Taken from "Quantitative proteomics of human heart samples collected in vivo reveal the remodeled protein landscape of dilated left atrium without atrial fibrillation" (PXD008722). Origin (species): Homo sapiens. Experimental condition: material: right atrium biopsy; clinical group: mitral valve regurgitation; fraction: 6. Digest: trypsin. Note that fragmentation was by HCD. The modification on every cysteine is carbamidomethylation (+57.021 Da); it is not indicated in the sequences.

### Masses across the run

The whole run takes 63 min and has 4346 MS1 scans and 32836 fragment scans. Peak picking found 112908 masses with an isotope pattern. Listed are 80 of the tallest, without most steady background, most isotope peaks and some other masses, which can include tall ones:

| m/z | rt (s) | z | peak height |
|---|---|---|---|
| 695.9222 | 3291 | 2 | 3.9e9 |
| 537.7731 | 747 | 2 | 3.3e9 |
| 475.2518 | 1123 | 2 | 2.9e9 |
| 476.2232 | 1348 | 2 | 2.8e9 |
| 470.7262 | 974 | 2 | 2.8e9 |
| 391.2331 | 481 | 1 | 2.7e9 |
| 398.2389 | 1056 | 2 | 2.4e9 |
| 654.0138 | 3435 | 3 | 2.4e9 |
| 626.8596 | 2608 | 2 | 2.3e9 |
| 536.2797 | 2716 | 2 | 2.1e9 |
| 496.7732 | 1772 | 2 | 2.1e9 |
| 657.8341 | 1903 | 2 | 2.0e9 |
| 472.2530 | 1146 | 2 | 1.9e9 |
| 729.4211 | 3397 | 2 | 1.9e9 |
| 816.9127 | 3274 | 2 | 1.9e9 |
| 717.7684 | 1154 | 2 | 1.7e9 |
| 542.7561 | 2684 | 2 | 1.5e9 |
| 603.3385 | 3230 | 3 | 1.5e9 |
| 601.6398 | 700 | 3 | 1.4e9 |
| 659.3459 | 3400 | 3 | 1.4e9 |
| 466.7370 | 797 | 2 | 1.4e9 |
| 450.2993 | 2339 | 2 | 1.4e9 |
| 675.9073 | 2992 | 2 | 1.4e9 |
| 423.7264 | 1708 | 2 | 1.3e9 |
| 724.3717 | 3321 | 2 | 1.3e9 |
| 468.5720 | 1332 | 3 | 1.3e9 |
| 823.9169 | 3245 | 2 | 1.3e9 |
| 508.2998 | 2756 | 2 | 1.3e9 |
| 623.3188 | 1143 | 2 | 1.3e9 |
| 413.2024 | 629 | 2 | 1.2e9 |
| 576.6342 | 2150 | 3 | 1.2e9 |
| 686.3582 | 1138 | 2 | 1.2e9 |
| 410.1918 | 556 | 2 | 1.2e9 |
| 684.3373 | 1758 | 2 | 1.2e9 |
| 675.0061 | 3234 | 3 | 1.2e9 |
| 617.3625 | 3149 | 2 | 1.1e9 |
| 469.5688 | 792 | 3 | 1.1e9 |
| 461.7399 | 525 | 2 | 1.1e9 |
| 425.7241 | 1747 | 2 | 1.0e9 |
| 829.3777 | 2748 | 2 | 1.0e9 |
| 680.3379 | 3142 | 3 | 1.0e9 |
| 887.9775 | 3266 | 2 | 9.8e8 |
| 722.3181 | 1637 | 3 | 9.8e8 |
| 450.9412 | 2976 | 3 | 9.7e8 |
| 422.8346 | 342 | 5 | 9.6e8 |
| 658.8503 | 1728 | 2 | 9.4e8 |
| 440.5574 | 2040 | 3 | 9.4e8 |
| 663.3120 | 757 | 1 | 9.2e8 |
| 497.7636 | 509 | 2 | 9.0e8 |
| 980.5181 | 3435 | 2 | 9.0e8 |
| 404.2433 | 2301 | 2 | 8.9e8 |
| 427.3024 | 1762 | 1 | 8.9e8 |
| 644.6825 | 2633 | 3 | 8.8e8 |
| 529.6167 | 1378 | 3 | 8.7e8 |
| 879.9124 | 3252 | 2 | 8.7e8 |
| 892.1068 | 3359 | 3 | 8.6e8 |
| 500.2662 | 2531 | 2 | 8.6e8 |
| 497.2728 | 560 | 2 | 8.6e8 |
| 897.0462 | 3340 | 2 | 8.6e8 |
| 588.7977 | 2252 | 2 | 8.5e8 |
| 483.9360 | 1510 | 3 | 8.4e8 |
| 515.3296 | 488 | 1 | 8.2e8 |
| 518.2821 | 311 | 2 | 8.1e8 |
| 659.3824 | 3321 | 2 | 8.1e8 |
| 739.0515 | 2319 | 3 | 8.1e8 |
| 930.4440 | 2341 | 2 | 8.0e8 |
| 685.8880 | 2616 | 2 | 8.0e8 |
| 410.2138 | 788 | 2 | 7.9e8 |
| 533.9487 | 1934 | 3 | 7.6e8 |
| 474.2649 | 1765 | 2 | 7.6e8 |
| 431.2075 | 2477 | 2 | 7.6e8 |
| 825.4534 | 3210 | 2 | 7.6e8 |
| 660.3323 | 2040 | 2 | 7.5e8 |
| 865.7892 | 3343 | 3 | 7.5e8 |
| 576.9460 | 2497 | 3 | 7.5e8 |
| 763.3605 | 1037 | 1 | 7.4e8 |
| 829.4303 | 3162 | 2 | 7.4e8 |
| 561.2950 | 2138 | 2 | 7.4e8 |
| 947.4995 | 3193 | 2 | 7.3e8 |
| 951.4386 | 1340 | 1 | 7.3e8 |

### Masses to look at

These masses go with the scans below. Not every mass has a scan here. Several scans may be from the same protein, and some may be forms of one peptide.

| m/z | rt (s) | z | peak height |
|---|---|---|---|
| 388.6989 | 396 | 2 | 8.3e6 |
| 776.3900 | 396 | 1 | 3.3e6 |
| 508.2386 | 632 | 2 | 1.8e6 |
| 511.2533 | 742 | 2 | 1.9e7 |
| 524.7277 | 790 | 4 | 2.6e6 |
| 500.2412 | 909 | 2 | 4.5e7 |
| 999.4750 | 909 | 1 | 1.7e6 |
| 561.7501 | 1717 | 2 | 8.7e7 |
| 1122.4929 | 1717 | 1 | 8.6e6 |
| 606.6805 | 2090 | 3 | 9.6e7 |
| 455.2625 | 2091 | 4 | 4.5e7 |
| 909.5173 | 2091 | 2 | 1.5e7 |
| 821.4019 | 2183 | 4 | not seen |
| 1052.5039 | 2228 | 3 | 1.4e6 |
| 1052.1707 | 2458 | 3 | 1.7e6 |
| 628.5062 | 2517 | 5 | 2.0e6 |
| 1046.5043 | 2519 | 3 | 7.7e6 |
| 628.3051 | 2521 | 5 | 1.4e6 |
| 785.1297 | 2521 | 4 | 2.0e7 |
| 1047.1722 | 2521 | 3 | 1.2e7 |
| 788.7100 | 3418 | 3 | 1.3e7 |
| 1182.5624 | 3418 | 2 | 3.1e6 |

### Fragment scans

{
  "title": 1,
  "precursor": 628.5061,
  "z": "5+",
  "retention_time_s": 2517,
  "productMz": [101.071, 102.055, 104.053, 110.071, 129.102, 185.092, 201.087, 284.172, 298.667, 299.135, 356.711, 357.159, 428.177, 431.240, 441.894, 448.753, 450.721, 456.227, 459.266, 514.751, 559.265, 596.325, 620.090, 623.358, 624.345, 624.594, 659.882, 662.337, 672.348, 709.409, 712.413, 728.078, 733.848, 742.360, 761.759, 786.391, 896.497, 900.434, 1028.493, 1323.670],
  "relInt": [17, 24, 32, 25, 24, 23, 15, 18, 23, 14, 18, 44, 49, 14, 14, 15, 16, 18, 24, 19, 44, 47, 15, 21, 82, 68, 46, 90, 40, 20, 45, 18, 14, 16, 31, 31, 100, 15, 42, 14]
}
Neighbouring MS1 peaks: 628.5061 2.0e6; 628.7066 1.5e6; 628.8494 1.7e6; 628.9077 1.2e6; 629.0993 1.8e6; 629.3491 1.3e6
Explained peaks:
| m/z | ion |
|---|---|
| 101.071 | imm. Q |
| 102.055 | imm. E |
| 104.053 | imm. M |
| 110.071 | imm. H |
| 129.102 | y(1)-H2O |
| 185.092 | int(PS) |
| 201.087 | int(EA) |
| 284.172 | y(2) |
| 299.135 | int(PSN) |
| 356.711 | y(6)(2+) |
| 357.159 | int(QPM) |
| 428.177 | int(EPSN) |
| 431.240 | y(3) |
| 441.894 | y(12)(3+) |
| 448.753 | y(8)(2+) |
| 450.721 | b(8)(2+) |
| 456.227 | int(PMQV) |
| 514.751 | b(9)(2+) |
| 559.265 | b(5) |
| 662.337 | y(12)(2+) |
| 672.348 | b(6) |
| 712.413 | y(6) |
| 733.848 | b(13)-NH3(2+) |
| 742.360 | b(13)(2+) |
| 786.391 | b(7) |
| 896.497 | y(8) |
| 900.434 | b(8) |
| 1028.493 | b(9) |
| 1323.670 | y(12) |
Best hit: MREAALNNQPMQVMAEPSNEPSPALFHK via the M+1 peak
How sure: good
Close rivals: none

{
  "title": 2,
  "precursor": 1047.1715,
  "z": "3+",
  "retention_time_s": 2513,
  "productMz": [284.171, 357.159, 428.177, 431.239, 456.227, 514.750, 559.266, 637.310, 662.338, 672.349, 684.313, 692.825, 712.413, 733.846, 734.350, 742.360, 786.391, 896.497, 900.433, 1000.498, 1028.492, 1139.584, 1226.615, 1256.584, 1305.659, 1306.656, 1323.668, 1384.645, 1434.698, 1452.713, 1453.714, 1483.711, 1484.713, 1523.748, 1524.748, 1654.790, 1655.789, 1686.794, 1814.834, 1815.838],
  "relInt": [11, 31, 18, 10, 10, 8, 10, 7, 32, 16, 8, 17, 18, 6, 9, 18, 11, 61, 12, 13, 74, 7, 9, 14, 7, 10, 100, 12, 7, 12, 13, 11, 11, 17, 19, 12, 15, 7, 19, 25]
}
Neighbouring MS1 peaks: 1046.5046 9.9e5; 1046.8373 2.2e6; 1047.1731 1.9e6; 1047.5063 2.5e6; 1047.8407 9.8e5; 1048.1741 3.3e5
Explained peaks:
| m/z | ion |
|---|---|
| 284.171 | y(2) |
| 357.159 | int(QPM) |
| 428.177 | int(EPSN) |
| 431.239 | y(3) |
| 456.227 | int(PMQV) |
| 514.750 | b(9)(2+) |
| 559.266 | b(5) |
| 662.338 | y(12)(2+) |
| 672.349 | b(6) |
| 684.313 | b(12)-NH3(2+) |
| 692.825 | b(12)(2+) |
| 712.413 | y(6) |
| 733.846 | b(13)-NH3(2+) |
| 734.350 | b(13)-NH3(2+) 13C |
| 742.360 | b(13)(2+) |
| 786.391 | b(7) |
| 896.497 | y(8) |
| 900.433 | b(8) |
| 1000.498 | a(9) |
| 1028.492 | b(9) |
| 1139.584 | y(10) |
| 1226.615 | y(11) |
| 1256.584 | b(11) |
| 1305.659 | y(12)-H2O |
| 1306.656 | y(12)-H2O 13C |
| 1323.668 | y(12) |
| 1384.645 | b(12) |
| 1434.698 | y(13)-H2O |
| 1452.713 | y(13) |
| 1453.714 | y(13) 13C |
| 1483.711 | b(13) |
| 1484.713 | b(13) 13C |
| 1523.748 | y(14) |
| 1524.748 | y(14) 13C |
| 1654.790 | y(15) |
| 1655.789 | y(15) 13C |
| 1814.834 | b(16) |
| 1815.838 | b(16) 13C |
Best hit: MREAALNNQPMQVMAEPSNEPSPALFHK via the M+2 peak
How sure: firm
Close rivals: none

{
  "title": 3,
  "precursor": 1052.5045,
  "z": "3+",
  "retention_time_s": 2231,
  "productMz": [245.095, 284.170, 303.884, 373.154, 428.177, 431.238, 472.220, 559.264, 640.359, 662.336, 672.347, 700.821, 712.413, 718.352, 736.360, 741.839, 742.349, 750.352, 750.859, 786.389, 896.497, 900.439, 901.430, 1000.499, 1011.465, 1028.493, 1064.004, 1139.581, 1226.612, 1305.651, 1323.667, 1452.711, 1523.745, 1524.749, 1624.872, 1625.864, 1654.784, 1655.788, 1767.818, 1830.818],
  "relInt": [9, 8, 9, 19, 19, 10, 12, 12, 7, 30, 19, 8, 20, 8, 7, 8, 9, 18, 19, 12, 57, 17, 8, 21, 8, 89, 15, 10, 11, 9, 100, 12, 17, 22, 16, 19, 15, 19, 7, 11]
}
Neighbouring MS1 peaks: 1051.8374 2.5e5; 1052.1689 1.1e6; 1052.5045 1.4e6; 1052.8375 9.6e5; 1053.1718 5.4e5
Explained peaks:
| m/z | ion |
|---|---|
| 245.095 | int(PM(+15.99)) |
| 284.170 | y(2) |
| 373.154 | int(QPM(+15.99)) |
| 428.177 | int(EPSN) |
| 431.238 | y(3) |
| 472.220 | int(PM(+15.99)QV) |
| 559.264 | b(5) |
| 662.336 | y(12)(2+) |
| 672.347 | b(6) |
| 700.821 | b(12)(2+) |
| 712.413 | y(6) |
| 741.839 | b(13)-NH3(2+) |
| 750.352 | b(13)(2+) |
| 750.859 | b(13)(2+) 13C |
| 786.389 | b(7) |
| 896.497 | y(8) |
| 900.439 | b(8) |
| 1000.499 | a(9) |
| 1011.465 | b(9)-NH3 |
| 1028.493 | b(9) |
| 1139.581 | y(10) |
| 1226.612 | y(11) |
| 1305.651 | y(12)-H2O |
| 1323.667 | y(12) |
| 1452.711 | y(13) |
| 1523.745 | y(14) |
| 1524.749 | y(14) 13C |
| 1654.784 | y(15) |
| 1655.788 | y(15) 13C |
| 1830.818 | b(16) |
Best hit: MREAALNNQPM(+15.99)QVMAEPSNEPSPALFHK via the M+2 peak
How sure: good
Close rivals: MREAALNNQP(+15.99)MQVMAEPSNEPSPALFHK via the M+2 peak (speculative)
Too few site-determining ions to place the modification firmly.

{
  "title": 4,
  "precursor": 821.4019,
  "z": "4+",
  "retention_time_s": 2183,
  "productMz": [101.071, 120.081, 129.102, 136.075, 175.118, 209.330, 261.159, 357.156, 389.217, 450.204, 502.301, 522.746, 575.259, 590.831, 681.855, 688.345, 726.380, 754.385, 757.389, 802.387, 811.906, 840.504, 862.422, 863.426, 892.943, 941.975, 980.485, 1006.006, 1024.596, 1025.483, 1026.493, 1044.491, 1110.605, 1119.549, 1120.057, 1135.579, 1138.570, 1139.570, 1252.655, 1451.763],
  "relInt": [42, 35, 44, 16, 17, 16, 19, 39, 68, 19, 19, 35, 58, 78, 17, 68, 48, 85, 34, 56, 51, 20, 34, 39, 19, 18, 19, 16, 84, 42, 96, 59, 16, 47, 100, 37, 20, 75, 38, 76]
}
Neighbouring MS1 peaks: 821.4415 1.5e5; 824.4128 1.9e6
Explained peaks:
| m/z | ion |
|---|---|
| 101.071 | imm. Q |
| 120.081 | imm. F |
| 129.102 | y(1)-H2O |
| 261.159 | int(LF) |
| 357.156 | int(QPM) |
| 450.204 | b(8)-NH3(2+) |
| 522.746 | b(9)(2+) |
| 575.259 | b(5) |
| 688.345 | b(6) |
| 726.380 | y(13)(2+) |
| 802.387 | b(7) |
| 840.504 | y(7) |
| 980.485 | b(9)-CH4SO |
| 1024.596 | y(9) |
| 1026.493 | b(9)-H2O |
| 1044.491 | b(9) |
| 1119.549 | y(20)(2+) |
| 1120.057 | y(20)(2+) 13C |
| 1451.763 | y(13) |
Best hit: M(+15.99)REAALNNQPMQVMAEPSNEPSPALFHKK via the M+1 peak
How sure: good
Close rivals: none

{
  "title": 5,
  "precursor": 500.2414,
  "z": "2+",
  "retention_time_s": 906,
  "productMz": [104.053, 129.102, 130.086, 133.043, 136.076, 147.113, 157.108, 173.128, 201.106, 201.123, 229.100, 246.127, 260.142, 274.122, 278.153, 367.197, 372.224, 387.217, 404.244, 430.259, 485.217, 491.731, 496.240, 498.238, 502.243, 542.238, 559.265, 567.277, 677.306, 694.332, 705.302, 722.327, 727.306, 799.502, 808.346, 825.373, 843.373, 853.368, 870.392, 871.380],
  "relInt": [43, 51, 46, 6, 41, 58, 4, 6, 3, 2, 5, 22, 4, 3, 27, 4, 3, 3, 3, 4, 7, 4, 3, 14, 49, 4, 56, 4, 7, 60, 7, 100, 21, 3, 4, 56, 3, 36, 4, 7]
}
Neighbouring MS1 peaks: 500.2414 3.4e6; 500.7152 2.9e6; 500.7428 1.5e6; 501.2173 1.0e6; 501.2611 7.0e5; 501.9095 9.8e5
Explained peaks:
| m/z | ion |
|---|---|
| 104.053 | imm. M |
| 129.102 | y(1)-H2O |
| 130.086 | y(1)-NH3 |
| 136.076 | imm. Y |
| 147.113 | y(1) |
| 260.142 | y(2)-H2O |
| 278.153 | y(2) |
| 387.217 | b(3) |
| 485.217 | b(4)-NH3 |
| 491.731 | precursor-NH3(2+) |
| 498.238 | y(4) |
| 502.243 | b(4) |
| 542.238 | b(5)-NH3 |
| 559.265 | b(5) |
| 694.332 | a(6) |
| 705.302 | b(6)-NH3 |
| 722.327 | b(6) |
| 825.373 | a(7) |
| 843.373 | y(7) |
| 853.368 | b(7) |
Best hit: RMVDGYMK
How sure: firm
Close rivals: none
Probable co-eluting peptide: CICAEGYK [z=2] - b(2) 274.122, y(3) 367.197, y(4) 496.240, y(5) 567.277, y(6) 727.306

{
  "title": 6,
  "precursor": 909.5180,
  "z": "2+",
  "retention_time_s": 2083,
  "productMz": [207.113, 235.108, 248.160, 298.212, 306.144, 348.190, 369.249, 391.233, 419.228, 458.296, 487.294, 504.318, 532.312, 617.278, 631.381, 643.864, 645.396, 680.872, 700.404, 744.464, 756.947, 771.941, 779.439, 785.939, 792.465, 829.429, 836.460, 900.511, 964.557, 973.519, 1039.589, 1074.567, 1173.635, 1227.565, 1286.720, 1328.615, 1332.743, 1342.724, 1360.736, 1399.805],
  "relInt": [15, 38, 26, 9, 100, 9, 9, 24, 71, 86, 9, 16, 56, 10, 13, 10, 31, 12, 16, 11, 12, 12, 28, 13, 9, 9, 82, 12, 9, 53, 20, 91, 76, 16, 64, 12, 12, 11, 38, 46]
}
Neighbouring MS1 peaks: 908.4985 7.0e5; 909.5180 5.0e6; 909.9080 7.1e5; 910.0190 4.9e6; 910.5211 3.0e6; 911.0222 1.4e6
Explained peaks:
| m/z | ion |
|---|---|
| 207.113 | a(2) |
| 235.108 | b(2) |
| 248.160 | y(2) |
| 298.212 | int(AIL) |
| 306.144 | b(3) |
| 348.190 | int(YAI) |
| 391.233 | a(4) |
| 419.228 | b(4) |
| 458.296 | y(4) |
| 504.318 | a(5) |
| 532.312 | b(5) |
| 643.864 | y(12)(2+) |
| 645.396 | b(6) |
| 680.872 | b(13)(2+) |
| 700.404 | y(13)(2+) |
| 744.464 | b(7) |
| 756.947 | y(14)(2+) |
| 779.439 | y(7) |
| 785.939 | b(15)(2+) |
| 792.465 | y(15)(2+) |
| 836.460 | y(8) |
| 900.511 | precursor-H2O(2+) |
| 964.557 | b(9)-H2O |
| 973.519 | y(9) |
| 1039.589 | b(10) |
| 1074.567 | y(10) |
| 1173.635 | y(11) |
| 1286.720 | y(12) |
| 1332.743 | a(13) |
| 1342.724 | b(13)-H2O |
| 1360.736 | b(13) |
| 1399.805 | y(13) |
Best hit: AYAILLVTHGPSHPITK
How sure: firm
Close rivals: none

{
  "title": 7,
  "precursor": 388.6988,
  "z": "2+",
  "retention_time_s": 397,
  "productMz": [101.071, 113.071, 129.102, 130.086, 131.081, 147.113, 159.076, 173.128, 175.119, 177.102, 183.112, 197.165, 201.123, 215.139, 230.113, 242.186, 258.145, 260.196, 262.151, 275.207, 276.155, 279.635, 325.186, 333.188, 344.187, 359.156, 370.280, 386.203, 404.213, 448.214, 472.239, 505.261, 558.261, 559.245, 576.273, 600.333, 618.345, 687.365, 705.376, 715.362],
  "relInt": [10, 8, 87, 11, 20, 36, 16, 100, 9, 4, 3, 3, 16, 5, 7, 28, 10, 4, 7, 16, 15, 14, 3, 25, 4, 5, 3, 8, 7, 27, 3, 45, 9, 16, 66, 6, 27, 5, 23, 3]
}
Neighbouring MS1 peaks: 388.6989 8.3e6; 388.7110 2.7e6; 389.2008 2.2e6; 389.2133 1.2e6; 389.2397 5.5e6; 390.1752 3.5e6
Explained peaks:
| m/z | ion |
|---|---|
| 101.071 | imm. Q |
| 131.081 | int(AS-CO) |
| 159.076 | int(AS) |
| 173.128 | a(2) |
| 175.119 | y(1) |
| 183.112 | b(2)-H2O |
| 201.123 | b(2) |
| 262.151 | y(2) |
| 279.635 | y(5)-H2O(2+) |
| 333.188 | y(3) |
| 448.214 | y(4) |
| 558.261 | y(5)-H2O |
| 559.245 | y(5)-NH3 |
| 576.273 | y(5) |
Best hit: SLQDASR
How sure: firm
Close rivals: none

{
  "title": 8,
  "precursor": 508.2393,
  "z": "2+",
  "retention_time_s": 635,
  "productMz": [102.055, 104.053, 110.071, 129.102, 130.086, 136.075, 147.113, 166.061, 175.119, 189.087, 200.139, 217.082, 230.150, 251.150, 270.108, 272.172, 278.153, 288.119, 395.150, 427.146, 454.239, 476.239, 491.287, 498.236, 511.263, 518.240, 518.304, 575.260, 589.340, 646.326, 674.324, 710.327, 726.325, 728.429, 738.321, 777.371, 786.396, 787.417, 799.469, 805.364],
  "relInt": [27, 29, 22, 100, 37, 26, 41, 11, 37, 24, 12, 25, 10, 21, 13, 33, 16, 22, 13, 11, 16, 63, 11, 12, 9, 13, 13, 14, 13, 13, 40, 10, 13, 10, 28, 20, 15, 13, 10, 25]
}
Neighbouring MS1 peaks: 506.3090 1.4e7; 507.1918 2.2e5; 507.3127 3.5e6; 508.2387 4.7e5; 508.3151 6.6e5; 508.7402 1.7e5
Against scan 5, this peptide measures about 16.00 Da heavier. Recurring here: scan 5's y(1), y(2) and y(4). Shifted by that mass: scan 5's b(4) to 518.240, b(5) to 575.260, b(6) to 738.321.
Explained peaks:
| m/z | ion |
|---|---|
| 104.053 | imm. M |
| 129.102 | y(1)-H2O |
| 130.086 | y(1)-NH3 |
| 136.075 | imm. Y |
| 147.113 | y(1) |
| 278.153 | y(2) |
| 454.239 | b(4)-CH4SO |
| 476.239 | precursor-CH4SO(2+) |
| 498.236 | y(4) |
| 511.263 | b(5)-CH4SO |
| 518.240 | b(4) |
| 575.260 | b(5) |
| 674.324 | b(6)-CH4SO |
| 710.327 | a(6) |
| 738.321 | b(6) |
| 805.364 | b(7)-CH4SO |
Best hit: RM(+15.99)VDGYMK
How sure: firm
Close rivals: none

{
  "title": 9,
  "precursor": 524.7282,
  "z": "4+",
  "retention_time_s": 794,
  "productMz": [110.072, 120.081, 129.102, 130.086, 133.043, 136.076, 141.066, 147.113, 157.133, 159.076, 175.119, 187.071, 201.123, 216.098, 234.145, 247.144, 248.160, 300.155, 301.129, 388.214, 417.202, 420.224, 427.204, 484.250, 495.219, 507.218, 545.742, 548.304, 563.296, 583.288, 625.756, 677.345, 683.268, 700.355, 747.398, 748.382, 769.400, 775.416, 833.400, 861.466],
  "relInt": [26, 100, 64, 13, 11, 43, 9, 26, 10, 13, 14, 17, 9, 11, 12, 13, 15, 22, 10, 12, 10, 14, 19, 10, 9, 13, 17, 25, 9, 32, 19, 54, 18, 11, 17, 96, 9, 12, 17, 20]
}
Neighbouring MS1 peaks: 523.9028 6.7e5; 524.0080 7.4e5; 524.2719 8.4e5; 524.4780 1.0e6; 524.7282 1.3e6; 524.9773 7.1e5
Explained peaks:
| m/z | ion |
|---|---|
| 110.072 | imm. H |
| 120.081 | b(2)-H2O(2+) |
| 129.102 | y(1)-H2O |
| 130.086 | y(1)-NH3 |
| 133.043 | imm. C(cam) |
| 136.076 | imm. Y |
| 147.113 | y(1) |
| 420.224 | b(3) |
| 495.219 | y(7)(2+) |
| 545.742 | y(8)(2+) |
| 563.296 | y(4) |
| 583.288 | b(4) |
| 625.756 | y(9)(2+) |
| 683.268 | y(10)(2+) |
| 700.355 | y(5) |
Best hit: KQYYFDCTCEHCQKK via the M+1 peak
How sure: firm
Close rivals: none

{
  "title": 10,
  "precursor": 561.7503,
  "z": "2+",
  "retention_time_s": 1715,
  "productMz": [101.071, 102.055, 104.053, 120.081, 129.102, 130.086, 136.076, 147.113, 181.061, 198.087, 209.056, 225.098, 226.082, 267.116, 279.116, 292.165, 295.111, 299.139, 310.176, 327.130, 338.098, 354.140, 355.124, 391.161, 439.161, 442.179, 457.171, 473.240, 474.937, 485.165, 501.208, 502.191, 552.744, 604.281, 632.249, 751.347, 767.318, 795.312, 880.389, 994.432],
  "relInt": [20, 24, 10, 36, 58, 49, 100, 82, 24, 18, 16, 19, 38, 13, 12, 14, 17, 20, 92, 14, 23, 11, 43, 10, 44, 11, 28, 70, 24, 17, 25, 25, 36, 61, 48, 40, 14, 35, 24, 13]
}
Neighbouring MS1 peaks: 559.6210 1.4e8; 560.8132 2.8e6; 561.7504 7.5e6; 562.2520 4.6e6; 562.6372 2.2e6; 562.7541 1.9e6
Explained peaks:
| m/z | ion |
|---|---|
| 101.071 | a(1) |
| 102.055 | imm. E |
| 104.053 | imm. M |
| 120.081 | imm. F |
| 129.102 | y(1)-H2O |
| 130.086 | y(1)-NH3 |
| 136.076 | imm. Y |
| 147.113 | y(1) |
| 225.098 | b(2)-H2O |
| 226.082 | b(2)-NH3 |
| 267.116 | int(MY-CO) |
| 279.116 | int(FM) |
| 292.165 | y(2)-H2O |
| 295.111 | int(MY) |
| 310.176 | y(2) |
| 354.140 | b(3)-H2O |
| 355.124 | b(3)-NH3 |
| 391.161 | int(NEF) |
| 442.179 | int(FMY) |
| 473.240 | y(3) |
| 501.208 | b(4)-H2O |
| 502.191 | b(4)-NH3 |
| 552.744 | precursor-H2O(2+) |
| 604.281 | y(4) |
| 632.249 | b(5)-H2O |
| 751.347 | y(5) |
| 795.312 | b(6)-H2O |
| 880.389 | y(6) |
| 994.432 | y(7) |
Best hit: QNEFMYYK
How sure: firm
Close rivals: none

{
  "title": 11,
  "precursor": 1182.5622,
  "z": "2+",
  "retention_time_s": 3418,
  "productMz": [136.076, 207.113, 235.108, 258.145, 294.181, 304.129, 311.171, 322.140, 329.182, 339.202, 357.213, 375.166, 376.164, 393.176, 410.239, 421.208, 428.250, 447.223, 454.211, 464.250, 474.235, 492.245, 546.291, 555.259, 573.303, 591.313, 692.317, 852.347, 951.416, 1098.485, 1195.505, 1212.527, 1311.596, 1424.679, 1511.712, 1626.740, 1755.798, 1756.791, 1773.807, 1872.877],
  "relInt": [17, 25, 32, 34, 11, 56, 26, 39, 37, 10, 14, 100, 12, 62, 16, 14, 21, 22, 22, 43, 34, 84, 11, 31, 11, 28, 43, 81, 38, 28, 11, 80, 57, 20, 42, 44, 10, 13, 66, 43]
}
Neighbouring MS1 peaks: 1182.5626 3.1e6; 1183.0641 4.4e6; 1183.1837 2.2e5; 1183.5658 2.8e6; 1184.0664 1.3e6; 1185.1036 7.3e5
Explained peaks:
| m/z | ion |
|---|---|
| 136.076 | imm. Y |
| 207.113 | a(2) |
| 235.108 | b(2) |
| 258.145 | int(SAV) |
| 294.181 | y(2) |
| 304.129 | b(3)-H2O |
| 322.140 | b(3) |
| 357.213 | int(SAVV) |
| 375.166 | b(4)-H2O |
| 393.176 | b(4) |
| 421.208 | int(YSAV) |
| 454.211 | y(3) |
| 464.250 | a(5) |
| 474.235 | b(5)-H2O |
| 492.245 | b(5) |
| 555.259 | y(4) |
| 573.303 | b(6)-H2O |
| 591.313 | b(6) |
| 692.317 | y(5) |
| 852.347 | y(6) |
| 951.416 | y(7) |
| 1098.485 | y(8) |
| 1195.505 | y(9)-NH3 |
| 1212.527 | y(9) |
| 1311.596 | y(10) |
| 1424.679 | y(11) |
| 1511.712 | y(12) |
| 1626.740 | y(13) |
| 1755.798 | y(14)-H2O |
| 1756.791 | y(14)-NH3 |
| 1773.807 | y(14) |
| 1872.877 | y(15) |
Best hit: AYSAVVFDSLVNFVCHTCFK
How sure: firm
Close rivals: none

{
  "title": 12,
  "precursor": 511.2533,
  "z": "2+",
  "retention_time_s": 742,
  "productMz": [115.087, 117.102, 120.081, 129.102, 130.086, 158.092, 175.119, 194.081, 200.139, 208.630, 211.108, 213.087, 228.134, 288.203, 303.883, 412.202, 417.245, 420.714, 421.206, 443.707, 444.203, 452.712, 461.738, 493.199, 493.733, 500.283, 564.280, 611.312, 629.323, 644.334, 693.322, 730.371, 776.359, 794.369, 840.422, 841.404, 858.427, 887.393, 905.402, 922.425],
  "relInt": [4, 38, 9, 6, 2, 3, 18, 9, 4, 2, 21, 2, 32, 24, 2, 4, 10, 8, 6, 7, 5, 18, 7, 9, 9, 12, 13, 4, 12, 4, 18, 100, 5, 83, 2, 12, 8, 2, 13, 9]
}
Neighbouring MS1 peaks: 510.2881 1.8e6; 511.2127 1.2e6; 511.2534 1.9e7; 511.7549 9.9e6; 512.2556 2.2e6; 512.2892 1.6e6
Explained peaks:
| m/z | ion |
|---|---|
| 158.092 | y(1)-NH3 |
| 175.119 | y(1) |
| 200.139 | a(2) |
| 211.108 | b(2)-NH3 |
| 228.134 | b(2) |
| 288.203 | y(2) |
| 417.245 | y(3) |
| 452.712 | y(7)-H2O(2+) |
| 500.283 | y(4)-CH4SO |
| 564.280 | y(4) |
| 629.323 | y(5)-CH4SO |
| 693.322 | y(5) |
| 730.371 | y(6)-CH4SO |
| 776.359 | y(6)-H2O |
| 794.369 | y(6) |
| 858.427 | y(7)-CH4SO |
| 905.402 | y(7)-NH3 |
| 922.425 | y(7) |
Best hit: VQTEM(+15.99)ELR
How sure: firm
Close rivals: none

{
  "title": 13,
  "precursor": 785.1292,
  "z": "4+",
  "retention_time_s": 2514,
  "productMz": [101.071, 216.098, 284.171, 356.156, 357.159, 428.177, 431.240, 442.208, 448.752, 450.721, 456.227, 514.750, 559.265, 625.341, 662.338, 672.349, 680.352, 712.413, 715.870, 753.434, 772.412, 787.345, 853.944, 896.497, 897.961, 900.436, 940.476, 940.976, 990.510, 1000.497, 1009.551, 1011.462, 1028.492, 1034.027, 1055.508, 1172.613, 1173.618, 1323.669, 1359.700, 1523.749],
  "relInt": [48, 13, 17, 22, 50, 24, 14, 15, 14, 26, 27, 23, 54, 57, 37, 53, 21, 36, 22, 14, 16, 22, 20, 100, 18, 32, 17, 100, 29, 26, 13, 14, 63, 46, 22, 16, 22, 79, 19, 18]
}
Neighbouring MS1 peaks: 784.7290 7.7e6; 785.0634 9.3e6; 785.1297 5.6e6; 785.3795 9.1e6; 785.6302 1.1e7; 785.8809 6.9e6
Explained peaks:
| m/z | ion |
|---|---|
| 101.071 | imm. Q |
| 284.171 | y(2) |
| 357.159 | int(QPM) |
| 428.177 | int(EPSN) |
| 431.240 | y(3) |
| 442.208 | b(8)-NH3(2+) |
| 448.752 | y(8)(2+) |
| 450.721 | b(8)(2+) |
| 456.227 | int(PMQV) |
| 514.750 | b(9)(2+) |
| 559.265 | b(5) |
| 662.338 | y(12)(2+) |
| 672.349 | b(6) |
| 712.413 | y(6) |
| 896.497 | y(8) |
| 900.436 | b(8) |
| 1000.497 | a(9) |
| 1011.462 | b(9)-NH3 |
| 1028.492 | b(9) |
| 1055.508 | y(19)(2+) |
| 1323.669 | y(12) |
| 1523.749 | y(14) |
Best hit: MREAALNNQPMQVMAEPSNEPSPALFHK
How sure: good
Close rivals: none

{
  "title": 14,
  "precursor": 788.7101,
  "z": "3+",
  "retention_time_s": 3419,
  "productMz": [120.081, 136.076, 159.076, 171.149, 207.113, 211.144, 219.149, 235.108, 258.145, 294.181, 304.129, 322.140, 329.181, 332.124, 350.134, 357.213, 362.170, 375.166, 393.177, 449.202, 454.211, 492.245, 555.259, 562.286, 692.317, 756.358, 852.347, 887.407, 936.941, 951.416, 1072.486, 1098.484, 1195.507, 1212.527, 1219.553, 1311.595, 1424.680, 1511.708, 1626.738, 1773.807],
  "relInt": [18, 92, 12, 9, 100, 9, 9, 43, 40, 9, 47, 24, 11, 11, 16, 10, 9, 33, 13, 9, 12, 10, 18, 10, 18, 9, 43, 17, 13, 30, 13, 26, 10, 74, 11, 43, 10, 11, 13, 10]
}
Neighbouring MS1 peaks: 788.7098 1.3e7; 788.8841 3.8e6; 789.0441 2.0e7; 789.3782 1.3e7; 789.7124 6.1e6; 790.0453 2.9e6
Same neutral mass as scan 11, at another charge and at about the same time. Shared peaks include scan 11's y(7), y(8), y(9), y(10), y(11), y(12), y(13) and y(14).
Explained peaks:
| m/z | ion |
|---|---|
| 120.081 | imm. F |
| 136.076 | imm. Y |
| 159.076 | int(SA) |
| 207.113 | a(2) |
| 235.108 | b(2) |
| 258.145 | int(SAV) |
| 294.181 | y(2) |
| 304.129 | b(3)-H2O |
| 322.140 | b(3) |
| 332.124 | int(FDS-H2O) |
| 350.134 | int(FDS) |
| 357.213 | int(SAVV) |
| 362.170 | int(VFD) |
| 375.166 | b(4)-H2O |
| 393.177 | b(4) |
| 449.202 | int(VFDS) |
| 454.211 | y(3) |
| 492.245 | b(5) |
| 555.259 | y(4) |
| 692.317 | y(5) |
| 756.358 | y(12)(2+) |
| 852.347 | y(6) |
| 887.407 | y(14)(2+) |
| 936.941 | y(15)(2+) |
| 951.416 | y(7) |
| 1098.484 | y(8) |
| 1195.507 | y(9)-NH3 |
| 1212.527 | y(9) |
| 1311.595 | y(10) |
| 1424.680 | y(11) |
| 1511.708 | y(12) |
| 1626.738 | y(13) |
| 1773.807 | y(14) |
Best hit: AYSAVVFDSLVNFVCHTCFK
How sure: firm
Close rivals: none

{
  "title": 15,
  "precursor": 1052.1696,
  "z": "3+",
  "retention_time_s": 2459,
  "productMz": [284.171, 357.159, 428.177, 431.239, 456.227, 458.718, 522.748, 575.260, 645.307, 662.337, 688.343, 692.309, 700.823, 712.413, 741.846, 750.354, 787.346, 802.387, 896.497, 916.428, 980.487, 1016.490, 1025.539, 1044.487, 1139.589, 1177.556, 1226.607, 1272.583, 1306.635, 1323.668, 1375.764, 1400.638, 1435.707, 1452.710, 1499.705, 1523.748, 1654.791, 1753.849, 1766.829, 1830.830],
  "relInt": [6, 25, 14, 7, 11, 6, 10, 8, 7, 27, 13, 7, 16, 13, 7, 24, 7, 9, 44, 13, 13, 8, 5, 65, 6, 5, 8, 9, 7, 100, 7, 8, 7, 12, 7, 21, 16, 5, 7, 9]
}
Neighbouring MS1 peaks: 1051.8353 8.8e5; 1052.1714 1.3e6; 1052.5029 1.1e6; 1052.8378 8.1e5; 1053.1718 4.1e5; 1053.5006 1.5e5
Explained peaks:
| m/z | ion |
|---|---|
| 284.171 | y(2) |
| 357.159 | int(QPM) |
| 428.177 | int(EPSN) |
| 431.239 | y(3) |
| 456.227 | int(PMQV) |
| 458.718 | b(8)(2+) |
| 522.748 | b(9)(2+) |
| 575.260 | b(5) |
| 662.337 | y(12)(2+) |
| 688.343 | b(6) |
| 692.309 | b(12)-NH3(2+) |
| 700.823 | b(12)(2+) |
| 712.413 | y(6) |
| 741.846 | b(13)-NH3(2+) |
| 750.354 | b(13)(2+) |
| 802.387 | b(7) |
| 896.497 | y(8) |
| 916.428 | b(8) |
| 980.487 | b(9)-CH4SO |
| 1016.490 | a(9) |
| 1025.539 | y(9) |
| 1044.487 | b(9) |
| 1139.589 | y(10) |
| 1226.607 | y(11) |
| 1272.583 | b(11) |
| 1306.635 | y(12)-NH3 |
| 1323.668 | y(12) |
| 1400.638 | b(12) |
| 1435.707 | b(13)-CH4SO |
| 1452.710 | y(13) |
| 1499.705 | b(13) |
| 1523.748 | y(14) |
| 1654.791 | y(15) |
| 1753.849 | y(16) |
| 1766.829 | b(16)-CH4SO |
| 1830.830 | b(16) |
Best hit: M(+15.99)REAALNNQPMQVMAEPSNEPSPALFHK via the M+1 peak
How sure: firm
Close rivals: none

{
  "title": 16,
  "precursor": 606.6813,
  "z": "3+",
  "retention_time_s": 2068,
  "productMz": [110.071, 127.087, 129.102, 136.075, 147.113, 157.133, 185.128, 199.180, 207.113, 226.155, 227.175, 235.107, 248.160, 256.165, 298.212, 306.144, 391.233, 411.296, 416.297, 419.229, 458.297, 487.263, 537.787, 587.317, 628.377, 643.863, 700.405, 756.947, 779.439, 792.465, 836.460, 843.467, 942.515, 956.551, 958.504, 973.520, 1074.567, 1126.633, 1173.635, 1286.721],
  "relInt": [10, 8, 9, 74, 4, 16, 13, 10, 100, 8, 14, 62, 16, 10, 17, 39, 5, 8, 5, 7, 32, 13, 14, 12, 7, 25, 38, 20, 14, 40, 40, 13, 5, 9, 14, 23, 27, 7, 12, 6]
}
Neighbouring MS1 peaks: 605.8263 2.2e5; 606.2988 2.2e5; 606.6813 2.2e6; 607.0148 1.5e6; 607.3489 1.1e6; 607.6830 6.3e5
The same neutral mass as scan 6, in a different charge state and at about the same time. The peaks in common include scan 6's y(9), y(10), y(11), y(12), y(12)(2+), y(13)(2+), y(14)(2+) and y(15)(2+).
Explained peaks:
| m/z | ion |
|---|---|
| 110.071 | imm. H |
| 129.102 | y(1)-H2O |
| 136.075 | imm. Y |
| 147.113 | y(1) |
| 157.133 | int(AI-CO) |
| 185.128 | int(AI) |
| 199.180 | int(IL-CO) |
| 207.113 | a(2) |
| 227.175 | int(IL) |
| 235.107 | b(2) |
| 248.160 | y(2) |
| 298.212 | int(AIL) |
| 306.144 | b(3) |
| 391.233 | a(4) |
| 411.296 | int(AILL) |
| 419.229 | b(4) |
| 458.297 | y(4) |
| 487.263 | y(9)(2+) |
| 537.787 | y(10)(2+) |
| 587.317 | y(11)(2+) |
| 643.863 | y(12)(2+) |
| 700.405 | y(13)(2+) |
| 756.947 | y(14)(2+) |
| 779.439 | y(7) |
| 792.465 | y(15)(2+) |
| 836.460 | y(8) |
| 973.520 | y(9) |
| 1074.567 | y(10) |
| 1173.635 | y(11) |
| 1286.721 | y(12) |
Best hit: AYAILLVTHGPSHPITK
How sure: firm
Close rivals: none

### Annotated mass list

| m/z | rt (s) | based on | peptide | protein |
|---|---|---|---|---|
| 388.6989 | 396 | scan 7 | SLQDASR | PBXIP1 |
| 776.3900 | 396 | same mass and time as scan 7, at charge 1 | SLQDASR | PBXIP1 |
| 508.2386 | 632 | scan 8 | RM(+15.99)VDGYMK | SMYD1 |
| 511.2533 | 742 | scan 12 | VQTEM(+15.99)ELR | SMYD1 |
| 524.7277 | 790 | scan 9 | KQYYFDCTCEHCQKK via the M+1 peak | SMYD1 |
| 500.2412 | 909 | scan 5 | RMVDGYMK | SMYD1 |
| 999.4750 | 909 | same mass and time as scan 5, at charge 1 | RMVDGYMK | SMYD1 |
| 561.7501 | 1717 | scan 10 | QNEFMYYK | SMYD1 |
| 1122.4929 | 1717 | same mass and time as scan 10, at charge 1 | QNEFMYYK | SMYD1 |
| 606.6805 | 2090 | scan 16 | AYAILLVTHGPSHPITK | SMYD1 |
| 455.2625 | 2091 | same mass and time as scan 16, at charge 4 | AYAILLVTHGPSHPITK | SMYD1 |
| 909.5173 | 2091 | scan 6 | AYAILLVTHGPSHPITK | SMYD1 |
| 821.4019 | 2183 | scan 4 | M(+15.99)REAALNNQPMQVMAEPSNEPSPALFHKK via the M+1 peak | SMYD1 |
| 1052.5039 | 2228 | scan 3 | MREAALNNQPM(+15.99)QVMAEPSNEPSPALFHK via the M+2 peak (site uncertain) | SMYD1 |
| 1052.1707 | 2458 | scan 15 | M(+15.99)REAALNNQPMQVMAEPSNEPSPALFHK via the M+1 peak | SMYD1 |
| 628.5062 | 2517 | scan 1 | MREAALNNQPMQVMAEPSNEPSPALFHK via the M+1 peak | SMYD1 |
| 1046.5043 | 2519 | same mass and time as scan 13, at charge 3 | MREAALNNQPMQVMAEPSNEPSPALFHK | SMYD1 |
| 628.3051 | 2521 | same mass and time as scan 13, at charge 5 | MREAALNNQPMQVMAEPSNEPSPALFHK | SMYD1 |
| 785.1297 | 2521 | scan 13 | MREAALNNQPMQVMAEPSNEPSPALFHK | SMYD1 |
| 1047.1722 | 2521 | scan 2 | MREAALNNQPMQVMAEPSNEPSPALFHK via the M+2 peak | SMYD1 |
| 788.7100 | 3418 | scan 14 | AYSAVVFDSLVNFVCHTCFK | SMYD1 |
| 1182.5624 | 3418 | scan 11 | AYSAVVFDSLVNFVCHTCFK | SMYD1 |

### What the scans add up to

- Scans 1, 2, 3, 4, 5, 6, 8, 9, 10, 11, 12, 13, 14, 15 and 16: 8 peptides of Histone-lysine N-methyltransferase SMYD1 (SMYD1, Q8NB12). These scans cover residues 38-57, 268-282, 376-383, 419-435, 442-449 and 453-489 of its 490 residues.